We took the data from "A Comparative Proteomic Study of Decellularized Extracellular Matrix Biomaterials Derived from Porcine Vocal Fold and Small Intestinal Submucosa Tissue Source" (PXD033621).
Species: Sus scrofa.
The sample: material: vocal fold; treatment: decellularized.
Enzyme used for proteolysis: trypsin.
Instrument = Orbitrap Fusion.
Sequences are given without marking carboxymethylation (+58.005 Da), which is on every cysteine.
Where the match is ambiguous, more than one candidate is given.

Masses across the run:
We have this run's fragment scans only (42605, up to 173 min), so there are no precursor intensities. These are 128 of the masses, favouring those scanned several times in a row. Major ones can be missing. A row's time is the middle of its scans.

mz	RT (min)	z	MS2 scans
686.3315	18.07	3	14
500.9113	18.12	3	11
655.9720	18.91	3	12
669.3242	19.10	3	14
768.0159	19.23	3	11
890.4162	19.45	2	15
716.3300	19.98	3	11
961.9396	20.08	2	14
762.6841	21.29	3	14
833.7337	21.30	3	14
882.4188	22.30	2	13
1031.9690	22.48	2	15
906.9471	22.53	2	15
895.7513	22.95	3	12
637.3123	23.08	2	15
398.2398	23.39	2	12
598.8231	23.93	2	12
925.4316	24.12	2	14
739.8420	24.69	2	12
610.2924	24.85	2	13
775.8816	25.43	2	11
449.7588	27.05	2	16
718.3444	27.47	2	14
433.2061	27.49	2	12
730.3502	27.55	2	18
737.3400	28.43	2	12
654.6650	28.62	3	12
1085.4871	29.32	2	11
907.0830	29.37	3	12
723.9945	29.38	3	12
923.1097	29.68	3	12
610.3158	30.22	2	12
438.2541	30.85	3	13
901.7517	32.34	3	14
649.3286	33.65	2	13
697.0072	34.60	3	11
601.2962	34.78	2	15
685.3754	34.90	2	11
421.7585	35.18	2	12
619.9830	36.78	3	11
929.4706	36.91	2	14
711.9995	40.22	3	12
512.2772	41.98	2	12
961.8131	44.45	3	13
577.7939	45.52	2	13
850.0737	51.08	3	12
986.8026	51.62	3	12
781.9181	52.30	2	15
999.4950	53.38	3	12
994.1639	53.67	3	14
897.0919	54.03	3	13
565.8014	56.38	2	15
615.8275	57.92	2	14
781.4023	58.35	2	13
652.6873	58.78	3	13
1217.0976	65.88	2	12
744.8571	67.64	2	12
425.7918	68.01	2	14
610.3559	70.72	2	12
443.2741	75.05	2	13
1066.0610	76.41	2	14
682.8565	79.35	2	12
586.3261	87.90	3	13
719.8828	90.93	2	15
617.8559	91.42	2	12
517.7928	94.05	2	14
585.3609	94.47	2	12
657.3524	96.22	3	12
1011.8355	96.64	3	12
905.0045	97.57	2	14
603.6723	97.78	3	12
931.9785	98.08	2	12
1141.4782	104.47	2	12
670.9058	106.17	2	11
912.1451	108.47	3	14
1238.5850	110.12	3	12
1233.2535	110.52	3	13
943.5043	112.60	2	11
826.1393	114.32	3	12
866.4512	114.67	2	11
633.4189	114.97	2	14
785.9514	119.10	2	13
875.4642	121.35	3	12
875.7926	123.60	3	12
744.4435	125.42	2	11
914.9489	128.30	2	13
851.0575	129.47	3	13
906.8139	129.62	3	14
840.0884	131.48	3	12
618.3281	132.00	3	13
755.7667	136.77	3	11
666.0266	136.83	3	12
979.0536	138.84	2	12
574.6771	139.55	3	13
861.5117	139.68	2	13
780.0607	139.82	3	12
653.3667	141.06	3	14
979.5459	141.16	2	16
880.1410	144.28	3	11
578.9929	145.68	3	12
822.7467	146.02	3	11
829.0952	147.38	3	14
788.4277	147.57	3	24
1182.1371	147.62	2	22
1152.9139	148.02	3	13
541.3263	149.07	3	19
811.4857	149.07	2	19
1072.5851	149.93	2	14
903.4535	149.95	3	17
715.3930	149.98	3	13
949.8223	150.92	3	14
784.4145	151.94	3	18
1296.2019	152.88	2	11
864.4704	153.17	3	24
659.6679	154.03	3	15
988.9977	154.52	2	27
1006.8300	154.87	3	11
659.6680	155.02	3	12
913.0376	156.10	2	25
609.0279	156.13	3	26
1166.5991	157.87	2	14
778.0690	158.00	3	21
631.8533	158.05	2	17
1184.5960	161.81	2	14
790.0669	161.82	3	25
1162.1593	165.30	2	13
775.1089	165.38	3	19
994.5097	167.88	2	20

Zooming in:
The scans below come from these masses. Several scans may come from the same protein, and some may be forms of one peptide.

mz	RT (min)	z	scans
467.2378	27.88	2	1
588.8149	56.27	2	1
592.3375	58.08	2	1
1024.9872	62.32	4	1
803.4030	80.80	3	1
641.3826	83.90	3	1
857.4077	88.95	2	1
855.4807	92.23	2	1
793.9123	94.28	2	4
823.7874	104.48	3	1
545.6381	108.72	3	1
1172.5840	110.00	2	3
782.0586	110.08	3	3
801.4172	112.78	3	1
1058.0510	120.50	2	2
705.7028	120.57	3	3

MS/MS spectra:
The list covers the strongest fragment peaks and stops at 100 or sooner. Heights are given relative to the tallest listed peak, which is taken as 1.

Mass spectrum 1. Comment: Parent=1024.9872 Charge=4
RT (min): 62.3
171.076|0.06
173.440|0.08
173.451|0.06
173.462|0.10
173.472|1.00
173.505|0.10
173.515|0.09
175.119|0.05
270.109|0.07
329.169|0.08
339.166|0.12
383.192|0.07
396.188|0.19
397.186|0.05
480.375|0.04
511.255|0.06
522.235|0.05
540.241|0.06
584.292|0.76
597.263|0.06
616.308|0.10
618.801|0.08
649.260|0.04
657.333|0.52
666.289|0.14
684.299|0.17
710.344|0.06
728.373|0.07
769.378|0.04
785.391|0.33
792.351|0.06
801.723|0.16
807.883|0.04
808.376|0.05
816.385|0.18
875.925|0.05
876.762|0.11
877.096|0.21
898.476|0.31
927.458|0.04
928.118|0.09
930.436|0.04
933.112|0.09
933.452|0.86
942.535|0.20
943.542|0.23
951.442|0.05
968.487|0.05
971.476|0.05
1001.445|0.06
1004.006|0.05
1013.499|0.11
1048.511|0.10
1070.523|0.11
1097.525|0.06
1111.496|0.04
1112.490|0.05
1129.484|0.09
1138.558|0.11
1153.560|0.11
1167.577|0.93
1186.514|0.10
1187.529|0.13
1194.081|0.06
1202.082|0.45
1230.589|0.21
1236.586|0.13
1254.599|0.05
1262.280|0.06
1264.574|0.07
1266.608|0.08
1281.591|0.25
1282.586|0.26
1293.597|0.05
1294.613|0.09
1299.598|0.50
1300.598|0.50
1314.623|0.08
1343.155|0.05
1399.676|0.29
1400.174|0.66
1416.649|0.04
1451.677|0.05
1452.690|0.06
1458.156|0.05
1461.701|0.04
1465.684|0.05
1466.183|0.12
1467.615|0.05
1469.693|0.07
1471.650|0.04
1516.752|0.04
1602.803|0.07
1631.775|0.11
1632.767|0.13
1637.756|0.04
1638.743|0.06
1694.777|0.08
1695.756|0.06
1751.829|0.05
What it could be: no confident match

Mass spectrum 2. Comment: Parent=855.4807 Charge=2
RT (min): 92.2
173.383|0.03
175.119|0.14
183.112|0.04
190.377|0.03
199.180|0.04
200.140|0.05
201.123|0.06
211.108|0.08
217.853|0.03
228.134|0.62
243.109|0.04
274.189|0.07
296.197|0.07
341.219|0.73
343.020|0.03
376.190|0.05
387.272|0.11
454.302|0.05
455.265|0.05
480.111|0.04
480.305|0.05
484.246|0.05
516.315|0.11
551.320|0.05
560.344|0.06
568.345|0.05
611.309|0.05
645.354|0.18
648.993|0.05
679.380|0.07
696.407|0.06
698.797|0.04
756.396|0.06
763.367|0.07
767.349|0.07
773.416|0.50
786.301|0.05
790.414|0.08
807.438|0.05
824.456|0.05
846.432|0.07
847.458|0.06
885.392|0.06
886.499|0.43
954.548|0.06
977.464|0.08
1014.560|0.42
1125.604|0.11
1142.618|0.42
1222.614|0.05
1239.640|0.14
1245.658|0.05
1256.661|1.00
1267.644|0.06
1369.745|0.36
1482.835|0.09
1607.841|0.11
What it could be: {"INLLNQQIQEELVR": 0.99}
Annotation:
175.119	y1
274.189	y2
387.272	y3
516.315	y4
645.354	y5
773.416	y6
886.499	y7
1014.560	y8
1142.618	y9
1256.661	y10
1369.745	y11
1482.835	y12
228.134	b2
341.219	b3
454.302	b4
568.345	b5
696.407	b6
824.456	b7
756.396	y6-NH3
1239.640	y10-NH3
211.108	b2-NH3
551.320	b5-NH3
679.380	b6-NH3
807.438	b7-NH3
200.140	a2
243.109	internal-NQ
455.265	internal-NLLN

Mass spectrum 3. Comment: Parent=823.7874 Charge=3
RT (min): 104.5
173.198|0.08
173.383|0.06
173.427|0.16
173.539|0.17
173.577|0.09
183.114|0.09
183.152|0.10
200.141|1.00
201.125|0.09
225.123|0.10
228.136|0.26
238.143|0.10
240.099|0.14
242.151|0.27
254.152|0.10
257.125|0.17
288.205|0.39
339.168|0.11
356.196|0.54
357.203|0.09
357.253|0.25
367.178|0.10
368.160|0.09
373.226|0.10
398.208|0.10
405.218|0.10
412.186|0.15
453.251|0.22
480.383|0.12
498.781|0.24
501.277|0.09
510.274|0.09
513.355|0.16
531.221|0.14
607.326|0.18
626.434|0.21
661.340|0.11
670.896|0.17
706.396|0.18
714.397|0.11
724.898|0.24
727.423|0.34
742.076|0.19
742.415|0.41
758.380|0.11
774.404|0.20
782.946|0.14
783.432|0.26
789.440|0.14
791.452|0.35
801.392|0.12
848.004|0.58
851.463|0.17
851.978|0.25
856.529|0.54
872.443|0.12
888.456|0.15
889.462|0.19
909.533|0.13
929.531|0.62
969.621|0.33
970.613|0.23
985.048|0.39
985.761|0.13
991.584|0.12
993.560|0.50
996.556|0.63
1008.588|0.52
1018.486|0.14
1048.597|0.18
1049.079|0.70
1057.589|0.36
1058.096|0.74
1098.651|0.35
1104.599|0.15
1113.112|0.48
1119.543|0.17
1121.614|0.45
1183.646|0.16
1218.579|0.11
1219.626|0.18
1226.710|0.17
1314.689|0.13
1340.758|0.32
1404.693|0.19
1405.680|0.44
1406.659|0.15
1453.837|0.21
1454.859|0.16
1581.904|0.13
What it could be: {"NLQQQYLQINQEITELRPLK": 0.99}
Annotation:
357.253	y3
513.355	y4
626.434	y5
856.529	y7
969.621	y8
1098.651	y9
1226.710	y10
1340.758	y11
1453.837	y12
727.423	y12 2+
1581.904	y13
791.452	y13 2+
848.004	y14 2+
929.531	y15 2+
993.560	y16 2+
1057.589	y17 2+
1121.614	y18 2+
228.136	b2
356.196	b3
888.456	b7
782.946	y13-NH3 2+
985.048	y16-NH3 2+
1048.597	y17-H2O 2+
1049.079	y17-NH3 2+
1113.112	y18-NH3 2+
339.168	b3-NH3
200.141	a2
242.151	internal-LQ
257.125	internal-QQ
405.218	internal-QYL
1058.096	y17 2+ isotope

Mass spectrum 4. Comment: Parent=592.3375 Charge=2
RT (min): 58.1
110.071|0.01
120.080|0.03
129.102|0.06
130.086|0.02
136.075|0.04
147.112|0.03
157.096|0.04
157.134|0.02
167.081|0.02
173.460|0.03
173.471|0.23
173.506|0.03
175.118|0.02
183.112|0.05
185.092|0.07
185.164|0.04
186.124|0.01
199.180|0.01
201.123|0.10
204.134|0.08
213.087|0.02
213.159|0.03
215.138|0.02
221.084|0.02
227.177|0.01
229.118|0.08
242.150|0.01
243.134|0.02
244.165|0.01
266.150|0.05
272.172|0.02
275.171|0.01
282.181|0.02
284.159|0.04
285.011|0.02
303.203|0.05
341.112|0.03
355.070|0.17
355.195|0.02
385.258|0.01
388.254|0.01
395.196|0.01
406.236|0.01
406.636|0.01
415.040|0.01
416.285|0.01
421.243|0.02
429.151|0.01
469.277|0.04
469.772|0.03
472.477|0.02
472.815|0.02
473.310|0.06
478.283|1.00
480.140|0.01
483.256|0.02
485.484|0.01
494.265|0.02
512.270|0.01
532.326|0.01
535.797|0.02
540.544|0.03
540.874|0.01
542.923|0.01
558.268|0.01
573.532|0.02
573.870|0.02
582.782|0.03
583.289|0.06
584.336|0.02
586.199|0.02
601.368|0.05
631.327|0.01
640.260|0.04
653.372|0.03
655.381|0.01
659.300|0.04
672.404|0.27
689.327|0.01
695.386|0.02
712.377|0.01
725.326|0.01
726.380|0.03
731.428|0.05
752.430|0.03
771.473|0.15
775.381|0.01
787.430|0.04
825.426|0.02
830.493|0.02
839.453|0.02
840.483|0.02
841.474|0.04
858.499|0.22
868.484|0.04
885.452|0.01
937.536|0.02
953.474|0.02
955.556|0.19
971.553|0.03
What it could be: {"LDPSVAQGLVGK": 0.99}
Annotation:
147.112	y1
204.134	y2
303.203	y3
416.285	y4
473.310	y5
601.368	y6
672.404	y7
771.473	y8
858.499	y9
955.556	y10
478.283	y10 2+
535.797	y11 2+
229.118	b2
512.270	b5
129.102	y1-H2O
130.086	y1-NH3
186.124	y2-H2O
584.336	y6-NH3
655.381	y7-NH3
840.483	y9-H2O
841.474	y9-NH3
421.243	y9-NH3 2+
937.536	y10-H2O
469.277	y10-H2O 2+
469.772	y10-NH3 2+
395.196	b4-H2O
494.265	b5-H2O
201.123	a2
157.096	internal-VG
167.081	internal-PS-H2O
185.092	internal-PS
185.164	internal-LV-CO
213.087	internal-DP
213.159	internal-LV
266.150	internal-PSV-H2O
284.159	internal-PSV
355.195	internal-PSVA
483.256	internal-PSVAQ

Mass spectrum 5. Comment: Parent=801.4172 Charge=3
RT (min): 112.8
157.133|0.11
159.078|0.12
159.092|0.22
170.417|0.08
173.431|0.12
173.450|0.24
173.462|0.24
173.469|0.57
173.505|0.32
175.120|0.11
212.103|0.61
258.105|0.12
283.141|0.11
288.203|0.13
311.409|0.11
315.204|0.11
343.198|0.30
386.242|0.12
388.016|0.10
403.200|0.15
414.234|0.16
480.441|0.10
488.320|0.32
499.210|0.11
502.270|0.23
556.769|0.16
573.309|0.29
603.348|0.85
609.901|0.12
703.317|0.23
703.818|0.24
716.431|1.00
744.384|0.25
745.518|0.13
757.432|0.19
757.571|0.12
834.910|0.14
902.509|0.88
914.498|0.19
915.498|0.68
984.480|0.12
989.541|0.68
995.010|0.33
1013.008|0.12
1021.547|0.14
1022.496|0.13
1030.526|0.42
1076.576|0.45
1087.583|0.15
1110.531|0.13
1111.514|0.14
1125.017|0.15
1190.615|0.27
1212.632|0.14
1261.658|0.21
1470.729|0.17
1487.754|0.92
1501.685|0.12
What it could be: {"ASALACLKVPEANSSWLDTVIR": 0.99}
Annotation:
175.120	y1
288.203	y2
488.320	y4
603.348	y5
716.431	y6
902.509	y7
989.541	y8
1076.576	y9
1190.615	y10
1261.658	y11
1487.754	y13
744.384	y13 2+
914.498	y16 2+
995.010	y17 2+
1030.526	y18 2+
159.078	b2
343.198	b4
414.234	b5
915.498	b9
1212.632	b12
1470.729	y13-NH3
212.103	b3-H2O
834.910	b16-H2O 2+
315.204	a4
386.242	a5
403.200	internal-CLK
502.270	internal-CLKV
159.092	W immonium

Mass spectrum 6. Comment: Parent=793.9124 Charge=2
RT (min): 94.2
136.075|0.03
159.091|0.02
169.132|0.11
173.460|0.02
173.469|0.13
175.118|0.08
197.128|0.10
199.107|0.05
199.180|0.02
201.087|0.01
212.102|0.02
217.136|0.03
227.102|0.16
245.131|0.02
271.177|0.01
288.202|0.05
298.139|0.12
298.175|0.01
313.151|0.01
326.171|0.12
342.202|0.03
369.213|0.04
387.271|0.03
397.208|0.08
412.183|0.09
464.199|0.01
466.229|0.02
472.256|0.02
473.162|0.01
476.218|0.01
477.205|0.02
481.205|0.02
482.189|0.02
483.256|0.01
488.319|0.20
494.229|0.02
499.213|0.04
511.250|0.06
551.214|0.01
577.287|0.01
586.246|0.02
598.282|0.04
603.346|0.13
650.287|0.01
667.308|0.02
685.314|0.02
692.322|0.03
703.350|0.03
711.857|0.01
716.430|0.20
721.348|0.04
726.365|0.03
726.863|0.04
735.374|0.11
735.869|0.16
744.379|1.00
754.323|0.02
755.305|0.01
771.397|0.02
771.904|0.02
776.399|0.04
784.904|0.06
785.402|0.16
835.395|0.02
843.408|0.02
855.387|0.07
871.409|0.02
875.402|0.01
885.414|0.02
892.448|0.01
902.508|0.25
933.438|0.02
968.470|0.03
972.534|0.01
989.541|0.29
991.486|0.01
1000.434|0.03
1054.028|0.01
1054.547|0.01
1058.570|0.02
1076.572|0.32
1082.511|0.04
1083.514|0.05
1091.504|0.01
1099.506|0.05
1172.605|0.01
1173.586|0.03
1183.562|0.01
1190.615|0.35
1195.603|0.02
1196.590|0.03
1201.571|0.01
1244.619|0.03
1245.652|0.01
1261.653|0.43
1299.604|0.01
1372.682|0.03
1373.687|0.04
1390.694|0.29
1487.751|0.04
Against scan 5, the neutral mass is about 815.42 Da lighter. Shared peaks include scan 5's y6, y7, y8, y9, y10, y11, y13 and y13 2+. Moved by the same mass: scan 5's b12 to 397.208 (b4 here).
What it could be: {"VPEANSSWLDTVIR": 0.99}
Annotation:
175.118	y1
288.202	y2
387.271	y3
488.319	y4
603.346	y5
716.430	y6
902.508	y7
989.541	y8
1076.572	y9
1190.615	y10
1261.653	y11
1390.694	y12
1487.751	y13
744.379	y13 2+
197.128	b2
326.171	b3
397.208	b4
511.250	b5
598.282	b6
685.314	b7
1099.506	b10
271.177	y2-NH3
1058.570	y9-H2O
1172.605	y10-H2O
1173.586	y10-NH3
1244.619	y11-NH3
1372.682	y12-H2O
735.374	y13-H2O 2+
735.869	y13-NH3 2+
494.229	b5-NH3
667.308	b7-H2O
169.132	a2
298.175	a3
369.213	a4
483.256	a5
784.904	precursor-H2O 2+
785.402	precursor-NH3 2+
199.107	internal-PE-CO
201.087	internal-EA
227.102	internal-PE
298.139	internal-PEA
412.183	internal-PEAN
499.213	internal-PEANS
586.246	internal-PEANSS
159.091	W immonium
1373.687	y12-H2O isotope

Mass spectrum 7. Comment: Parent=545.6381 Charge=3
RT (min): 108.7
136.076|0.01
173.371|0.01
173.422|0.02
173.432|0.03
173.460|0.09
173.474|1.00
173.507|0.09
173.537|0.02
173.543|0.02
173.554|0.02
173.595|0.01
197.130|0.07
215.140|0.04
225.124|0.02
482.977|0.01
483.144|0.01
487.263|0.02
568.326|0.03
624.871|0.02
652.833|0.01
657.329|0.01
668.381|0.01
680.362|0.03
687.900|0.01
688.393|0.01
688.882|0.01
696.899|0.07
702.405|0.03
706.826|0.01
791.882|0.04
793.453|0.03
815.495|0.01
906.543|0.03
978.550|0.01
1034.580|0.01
What it could be: {"EIGSLTQLIEEFKK": 0.99}
Annotation:
680.362	y5
793.453	y6
906.543	y7
1034.580	y8
568.326	y9 2+
624.871	y10 2+
668.381	y11 2+
696.899	y12 2+
687.900	y12-H2O 2+
688.393	y12-NH3 2+
225.124	b2-H2O
215.140	a2

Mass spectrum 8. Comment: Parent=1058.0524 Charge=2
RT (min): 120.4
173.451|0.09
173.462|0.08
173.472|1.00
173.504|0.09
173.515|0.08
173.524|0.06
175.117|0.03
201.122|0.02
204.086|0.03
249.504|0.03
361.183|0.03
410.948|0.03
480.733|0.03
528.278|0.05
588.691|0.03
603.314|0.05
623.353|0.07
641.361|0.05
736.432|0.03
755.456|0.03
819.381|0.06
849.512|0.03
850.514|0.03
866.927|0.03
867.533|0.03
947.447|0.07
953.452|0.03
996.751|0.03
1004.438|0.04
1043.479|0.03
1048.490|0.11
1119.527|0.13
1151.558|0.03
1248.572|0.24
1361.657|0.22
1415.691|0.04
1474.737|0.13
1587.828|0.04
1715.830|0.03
What it could be: {"SLAQQLLLEATQTDLEADR": 0.99}
Annotation:
175.117	y1
361.183	y3
603.314	y5
819.381	y7
947.447	y8
1048.490	y9
1119.527	y10
1248.572	y11
1361.657	y12
1474.737	y13
1587.828	y14
201.122	b2
528.278	b5
641.361	b6
867.533	b8
623.353	b6-H2O
736.432	b7-H2O
849.512	b8-H2O
850.514	b8-NH3

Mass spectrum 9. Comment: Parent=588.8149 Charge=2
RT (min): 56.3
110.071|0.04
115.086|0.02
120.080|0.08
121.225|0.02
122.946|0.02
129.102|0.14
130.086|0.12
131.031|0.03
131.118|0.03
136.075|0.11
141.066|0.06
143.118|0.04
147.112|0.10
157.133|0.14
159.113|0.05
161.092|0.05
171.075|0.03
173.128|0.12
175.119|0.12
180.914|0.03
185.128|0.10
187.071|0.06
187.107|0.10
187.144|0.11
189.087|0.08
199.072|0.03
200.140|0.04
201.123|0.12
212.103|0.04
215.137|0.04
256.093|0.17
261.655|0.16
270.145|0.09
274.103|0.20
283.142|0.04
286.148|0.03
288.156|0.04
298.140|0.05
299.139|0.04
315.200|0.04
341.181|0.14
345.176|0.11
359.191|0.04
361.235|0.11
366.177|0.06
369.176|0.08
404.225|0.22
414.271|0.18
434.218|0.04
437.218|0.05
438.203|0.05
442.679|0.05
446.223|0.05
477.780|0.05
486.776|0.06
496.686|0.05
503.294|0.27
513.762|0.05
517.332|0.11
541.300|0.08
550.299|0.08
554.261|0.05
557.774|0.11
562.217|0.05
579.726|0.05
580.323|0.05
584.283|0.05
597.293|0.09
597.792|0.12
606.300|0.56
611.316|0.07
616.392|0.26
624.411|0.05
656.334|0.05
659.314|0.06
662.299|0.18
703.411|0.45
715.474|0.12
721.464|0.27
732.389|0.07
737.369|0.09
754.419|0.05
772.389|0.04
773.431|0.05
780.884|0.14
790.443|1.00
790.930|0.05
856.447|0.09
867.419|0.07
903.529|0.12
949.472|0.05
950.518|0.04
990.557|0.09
What it could be: {"ADSLSSLVTQR": 0.99}
Annotation:
175.119	y1
404.225	y3
503.294	y4
703.411	y6
790.443	y7
903.529	y8
990.557	y9
187.071	b2
274.103	b3
286.148	y2-NH3
486.776	y9-H2O 2+
256.093	b3-H2O
369.176	b4-H2O
856.447	b9-H2O
270.145	internal-SLS-H2O
288.156	internal-SLS

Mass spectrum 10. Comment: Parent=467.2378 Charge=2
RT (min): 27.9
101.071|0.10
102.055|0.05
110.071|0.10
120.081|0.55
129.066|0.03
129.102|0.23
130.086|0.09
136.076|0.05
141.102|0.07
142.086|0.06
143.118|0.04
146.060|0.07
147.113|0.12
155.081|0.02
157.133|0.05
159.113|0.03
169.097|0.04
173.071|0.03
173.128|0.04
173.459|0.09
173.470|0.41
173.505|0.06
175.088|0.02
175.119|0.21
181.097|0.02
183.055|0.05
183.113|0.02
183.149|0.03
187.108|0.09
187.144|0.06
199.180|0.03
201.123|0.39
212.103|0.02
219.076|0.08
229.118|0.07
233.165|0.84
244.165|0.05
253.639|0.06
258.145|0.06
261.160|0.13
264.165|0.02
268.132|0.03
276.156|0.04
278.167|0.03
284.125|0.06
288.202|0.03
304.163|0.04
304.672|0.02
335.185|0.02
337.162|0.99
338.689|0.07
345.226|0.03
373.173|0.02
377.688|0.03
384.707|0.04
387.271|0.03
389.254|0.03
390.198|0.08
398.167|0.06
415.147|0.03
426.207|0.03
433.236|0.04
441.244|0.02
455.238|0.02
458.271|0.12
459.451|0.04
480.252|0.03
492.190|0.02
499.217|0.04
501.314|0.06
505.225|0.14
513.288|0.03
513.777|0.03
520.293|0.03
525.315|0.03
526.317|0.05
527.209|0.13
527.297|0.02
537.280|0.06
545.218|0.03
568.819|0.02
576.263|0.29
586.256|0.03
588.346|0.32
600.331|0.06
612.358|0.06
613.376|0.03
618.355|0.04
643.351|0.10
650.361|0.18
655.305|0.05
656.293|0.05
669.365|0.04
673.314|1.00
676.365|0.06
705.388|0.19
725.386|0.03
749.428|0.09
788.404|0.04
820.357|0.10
What it could be: {"LFPADNEK": 0.99}
Annotation:
147.113	y1
276.156	y2
390.198	y3
505.225	y4
576.263	y5
673.314	y6
337.162	y6 2+
261.160	b2
129.102	y1-H2O
130.086	y1-NH3
258.145	y2-H2O
373.173	y3-NH3
655.305	y6-H2O
656.293	y6-NH3
233.165	a2
141.102	internal-PA-CO
169.097	internal-PA
284.125	internal-PAD
398.167	internal-PADN
527.209	internal-PADNE
102.055	E immonium
120.081	F immonium

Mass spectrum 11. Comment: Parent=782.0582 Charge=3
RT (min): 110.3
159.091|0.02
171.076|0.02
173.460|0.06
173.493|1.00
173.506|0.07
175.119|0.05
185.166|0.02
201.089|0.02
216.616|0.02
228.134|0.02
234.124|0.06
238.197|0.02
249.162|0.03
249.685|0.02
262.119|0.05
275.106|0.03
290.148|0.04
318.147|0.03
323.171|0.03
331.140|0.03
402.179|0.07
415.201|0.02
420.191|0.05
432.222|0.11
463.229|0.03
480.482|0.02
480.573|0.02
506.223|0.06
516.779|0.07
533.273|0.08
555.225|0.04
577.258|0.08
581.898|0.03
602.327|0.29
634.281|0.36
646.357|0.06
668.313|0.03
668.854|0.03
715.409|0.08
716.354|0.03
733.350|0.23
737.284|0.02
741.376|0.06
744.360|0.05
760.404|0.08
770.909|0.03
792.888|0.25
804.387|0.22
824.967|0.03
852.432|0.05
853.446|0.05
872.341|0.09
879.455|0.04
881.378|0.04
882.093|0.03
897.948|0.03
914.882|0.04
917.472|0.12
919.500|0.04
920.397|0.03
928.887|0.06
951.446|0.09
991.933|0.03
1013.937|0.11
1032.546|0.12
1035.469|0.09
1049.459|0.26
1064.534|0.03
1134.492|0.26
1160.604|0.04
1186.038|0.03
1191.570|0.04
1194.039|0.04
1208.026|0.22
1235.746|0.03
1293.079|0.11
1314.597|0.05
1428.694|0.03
What it could be: {"NFSAIINPPQACILAVGASEDR": 0.99}
Annotation:
175.119	y1
290.148	y2
506.223	y4
577.258	y5
634.281	y6
733.350	y7
804.387	y8
917.472	y9
1191.570	y11
744.360	y14 2+
792.888	y15 2+
262.119	b2
420.191	b4
533.273	b5
646.357	b6
760.404	b7
897.948	y17-NH3 2+
331.140	b3-H2O
402.179	b4-H2O
234.124	a2
228.134	internal-AVG
323.171	internal-PPQ
555.225	internal-PPQAC
668.313	internal-PPQACI

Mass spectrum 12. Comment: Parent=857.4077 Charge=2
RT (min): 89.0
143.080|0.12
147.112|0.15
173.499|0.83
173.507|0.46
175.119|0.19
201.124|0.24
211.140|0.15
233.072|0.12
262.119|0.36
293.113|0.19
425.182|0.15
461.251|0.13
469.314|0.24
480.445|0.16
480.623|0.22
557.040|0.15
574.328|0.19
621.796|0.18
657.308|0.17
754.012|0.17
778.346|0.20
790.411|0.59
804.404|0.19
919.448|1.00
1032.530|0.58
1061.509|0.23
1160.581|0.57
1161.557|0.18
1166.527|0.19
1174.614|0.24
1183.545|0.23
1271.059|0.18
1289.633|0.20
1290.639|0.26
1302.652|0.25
What it could be: {"FNYEQLETDLQASR": 0.99}
Annotation:
175.119	y1
461.251	y4
574.328	y5
790.411	y7
919.448	y8
1032.530	y9
1160.581	y10
1289.633	y11
262.119	b2
425.182	b3
778.346	b6-NH3
293.113	internal-YE
1290.639	y11 isotope

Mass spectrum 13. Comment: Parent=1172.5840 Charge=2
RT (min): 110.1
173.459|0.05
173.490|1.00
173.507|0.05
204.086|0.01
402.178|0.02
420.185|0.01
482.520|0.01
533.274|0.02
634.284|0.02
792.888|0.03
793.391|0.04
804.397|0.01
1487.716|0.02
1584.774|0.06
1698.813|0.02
The same neutral mass as scan 11, in a different charge state and at about the same time. The peaks in common include that scan's b4, b5, y6 and y15 2+.
What it could be: {"NFSAIINPPQACILAVGASEDR": 0.90}
Annotation:
634.284	y6
1487.716	y14
1584.774	y15
792.888	y15 2+
1698.813	y16
420.185	b4
533.274	b5
402.178	b4-H2O
793.391	y15 2+ isotope

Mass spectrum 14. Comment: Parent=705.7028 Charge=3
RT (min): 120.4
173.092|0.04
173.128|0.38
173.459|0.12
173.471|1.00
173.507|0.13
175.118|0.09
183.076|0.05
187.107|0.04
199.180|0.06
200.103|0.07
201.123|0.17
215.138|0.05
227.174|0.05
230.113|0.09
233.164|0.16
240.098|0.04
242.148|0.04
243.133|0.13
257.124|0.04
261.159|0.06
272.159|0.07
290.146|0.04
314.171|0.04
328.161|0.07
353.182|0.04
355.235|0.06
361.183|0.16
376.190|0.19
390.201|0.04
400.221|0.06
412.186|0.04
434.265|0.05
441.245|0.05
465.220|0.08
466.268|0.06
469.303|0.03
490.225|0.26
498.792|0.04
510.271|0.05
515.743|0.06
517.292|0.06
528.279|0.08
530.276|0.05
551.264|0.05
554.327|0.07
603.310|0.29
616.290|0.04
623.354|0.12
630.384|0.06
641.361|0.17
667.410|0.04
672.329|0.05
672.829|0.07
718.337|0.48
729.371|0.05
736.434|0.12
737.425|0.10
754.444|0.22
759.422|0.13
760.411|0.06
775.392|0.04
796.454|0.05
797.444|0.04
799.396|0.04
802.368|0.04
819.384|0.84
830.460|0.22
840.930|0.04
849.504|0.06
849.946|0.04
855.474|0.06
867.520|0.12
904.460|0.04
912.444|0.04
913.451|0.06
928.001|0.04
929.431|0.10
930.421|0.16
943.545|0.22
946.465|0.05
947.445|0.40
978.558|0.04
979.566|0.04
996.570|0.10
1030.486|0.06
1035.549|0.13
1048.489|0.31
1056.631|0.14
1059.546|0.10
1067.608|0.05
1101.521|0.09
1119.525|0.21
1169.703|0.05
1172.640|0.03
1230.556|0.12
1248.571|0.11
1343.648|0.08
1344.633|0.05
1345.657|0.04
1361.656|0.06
The same neutral mass as scan 8, in a different charge state and at about the same time. The peaks in common include that scan's y3, y5, y7, y8, y9, y10, y11 and y12.
What it could be: {"SLAQQLLLEATQTDLEADR": 0.99}
Annotation:
175.118	y1
290.146	y2
361.183	y3
490.225	y4
603.310	y5
718.337	y6
819.384	y7
947.445	y8
1048.489	y9
1119.525	y10
1248.571	y11
1361.656	y12
201.123	b2
272.159	b3
400.221	b4
528.279	b5
641.361	b6
754.444	b7
867.520	b8
996.570	b9
1067.608	b10
929.431	y8-H2O
930.421	y8-NH3
465.220	y8-H2O 2+
1030.486	y9-H2O
515.743	y9-H2O 2+
1101.521	y10-H2O
551.264	y10-H2O 2+
1230.556	y11-H2O
1343.648	y12-H2O
1344.633	y12-NH3
672.329	y12-H2O 2+
510.271	b5-H2O
623.354	b6-H2O
736.434	b7-H2O
737.425	b7-NH3
978.558	b9-H2O
173.128	a2
173.092	internal-AT
199.180	internal-LL-CO
200.103	internal-AQ
215.138	internal-LE-CO
227.174	internal-LL
230.113	internal-TQ
242.148	internal-QL
243.133	internal-LE
257.124	internal-QQ
314.171	internal-LEA
328.161	internal-AQQ
355.235	internal-QLL
441.245	internal-LAQQ
469.303	internal-LLLE
672.829	y12-H2O 2+ isotope
979.566	b9-H2O isotope

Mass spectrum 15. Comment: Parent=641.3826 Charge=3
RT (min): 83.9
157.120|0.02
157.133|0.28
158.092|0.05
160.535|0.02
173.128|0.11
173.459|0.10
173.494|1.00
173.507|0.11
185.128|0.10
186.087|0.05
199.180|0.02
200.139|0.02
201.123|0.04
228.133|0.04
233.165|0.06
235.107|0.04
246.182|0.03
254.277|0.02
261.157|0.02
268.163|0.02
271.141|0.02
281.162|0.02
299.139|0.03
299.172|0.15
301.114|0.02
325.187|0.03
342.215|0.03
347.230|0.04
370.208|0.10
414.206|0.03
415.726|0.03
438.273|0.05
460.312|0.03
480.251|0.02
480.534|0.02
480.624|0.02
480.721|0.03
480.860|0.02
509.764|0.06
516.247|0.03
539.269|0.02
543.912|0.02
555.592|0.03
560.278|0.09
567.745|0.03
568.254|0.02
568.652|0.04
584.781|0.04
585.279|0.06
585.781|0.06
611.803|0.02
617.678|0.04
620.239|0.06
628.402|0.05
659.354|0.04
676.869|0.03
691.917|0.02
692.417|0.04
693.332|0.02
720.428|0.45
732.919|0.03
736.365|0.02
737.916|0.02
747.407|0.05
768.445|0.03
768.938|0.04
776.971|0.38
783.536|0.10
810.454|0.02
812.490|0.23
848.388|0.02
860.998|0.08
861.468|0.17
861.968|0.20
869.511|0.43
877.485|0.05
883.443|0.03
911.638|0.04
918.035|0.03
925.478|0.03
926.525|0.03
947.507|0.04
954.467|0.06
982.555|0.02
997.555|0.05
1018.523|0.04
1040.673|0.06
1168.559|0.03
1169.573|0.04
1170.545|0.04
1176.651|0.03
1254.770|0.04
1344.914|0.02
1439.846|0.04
What it could be: {"ALNALGQDVEKPLILTVK": 0.99}
Annotation:
246.182	y2
347.230	y3
460.312	y4
783.536	y7
911.638	y8
1040.673	y9
1254.770	y11
691.917	y12 2+
1439.846	y13
720.428	y13 2+
776.971	y14 2+
812.490	y15 2+
869.511	y16 2+
185.128	b2
299.172	b3
370.208	b4
860.998	y16-NH3 2+
281.162	b3-H2O
157.133	a2
342.215	a4
301.114	internal-GQD
692.417	y12 2+ isotope

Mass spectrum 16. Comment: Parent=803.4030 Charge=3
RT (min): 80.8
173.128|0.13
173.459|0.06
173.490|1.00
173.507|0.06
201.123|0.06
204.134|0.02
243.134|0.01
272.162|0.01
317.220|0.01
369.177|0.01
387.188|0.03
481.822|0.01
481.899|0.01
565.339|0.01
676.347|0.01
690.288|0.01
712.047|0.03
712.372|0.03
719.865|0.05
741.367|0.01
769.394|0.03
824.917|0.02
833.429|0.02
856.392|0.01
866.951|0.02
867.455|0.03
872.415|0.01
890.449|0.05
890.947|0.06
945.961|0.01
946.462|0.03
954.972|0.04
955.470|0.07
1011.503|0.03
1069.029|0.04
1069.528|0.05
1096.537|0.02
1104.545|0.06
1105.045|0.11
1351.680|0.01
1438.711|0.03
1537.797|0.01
What it could be: {"SLADLENQVSAQNTEKDTFLGK": 0.99}
Annotation:
204.134	y2
317.220	y3
565.339	y5
1351.680	y12
676.347	y12 2+
1438.711	y13
719.865	y13 2+
1537.797	y14
769.394	y14 2+
833.429	y15 2+
890.449	y16 2+
954.972	y17 2+
1011.503	y18 2+
1069.029	y19 2+
1104.545	y20 2+
201.123	b2
272.162	b3
387.188	b4
824.917	y15-NH3 2+
945.961	y17-H2O 2+
946.462	y17-NH3 2+
369.177	b4-H2O
173.128	a2
890.947	y16 2+ isotope
955.470	y17 2+ isotope
1069.528	y19 2+ isotope
1105.045	y20 2+ isotope

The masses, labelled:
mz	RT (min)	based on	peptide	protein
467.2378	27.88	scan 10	LFPADNEK	DLAT
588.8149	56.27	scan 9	ADSLSSLVTQR	LAMC2
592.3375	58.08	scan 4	LDPSVAQGLVGK	LAMC2
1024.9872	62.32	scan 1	unassigned	-
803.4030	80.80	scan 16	SLADLENQVSAQNTEKDTFLGK	Golgin subfamily B member 1 isoform X6 (A0A480R0Y1)
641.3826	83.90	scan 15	ALNALGQDVEKPLILTVK	DSG3
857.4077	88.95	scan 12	FNYEQLETDLQASR	Golgin subfamily B member 1 isoform X6 (A0A480R0Y1)
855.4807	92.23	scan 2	INLLNQQIQEELVR	Golgin subfamily B member 1 isoform X6 (A0A480R0Y1)
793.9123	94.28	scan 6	VPEANSSWLDTVIR	DLAT
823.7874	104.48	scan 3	NLQQQYLQINQEITELRPLK	Golgin subfamily B member 1 isoform X6 (A0A480R0Y1)
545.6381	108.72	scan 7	EIGSLTQLIEEFKK	Golgin subfamily B member 1 isoform X6 (A0A480R0Y1)
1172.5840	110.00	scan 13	NFSAIINPPQACILAVGASEDR	DLAT
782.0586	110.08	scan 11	NFSAIINPPQACILAVGASEDR	DLAT
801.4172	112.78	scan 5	ASALACLKVPEANSSWLDTVIR	DLAT
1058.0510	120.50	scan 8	SLAQQLLLEATQTDLEADR	LAMC2
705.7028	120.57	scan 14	SLAQQLLLEATQTDLEADR	LAMC2

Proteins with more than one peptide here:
- Scans 2, 3, 7, 12 and 16: 5 peptides of Golgin subfamily B member 1 isoform X6 (A0A480R0Y1). These scans cover residues 659-672, 1462-1483, 1837-1850, 2297-2310 and 2843-2862 of its 3361 residues.
- Scans 4, 8, 9 and 14: 3 peptides of Laminin subunit gamma-2 (LAMC2, A0A4X1TYB6). These scans cover residues 807-818, 824-842 and 876-886 of its 1191 residues.
- Scans 5, 6, 10, 11 and 13: 4 peptides of Acetyltransferase component of pyruvate dehydrogenase complex (DLAT, A0A5G2R3I6). These scans cover residues 503-524 and 595-624 of its 667 residues.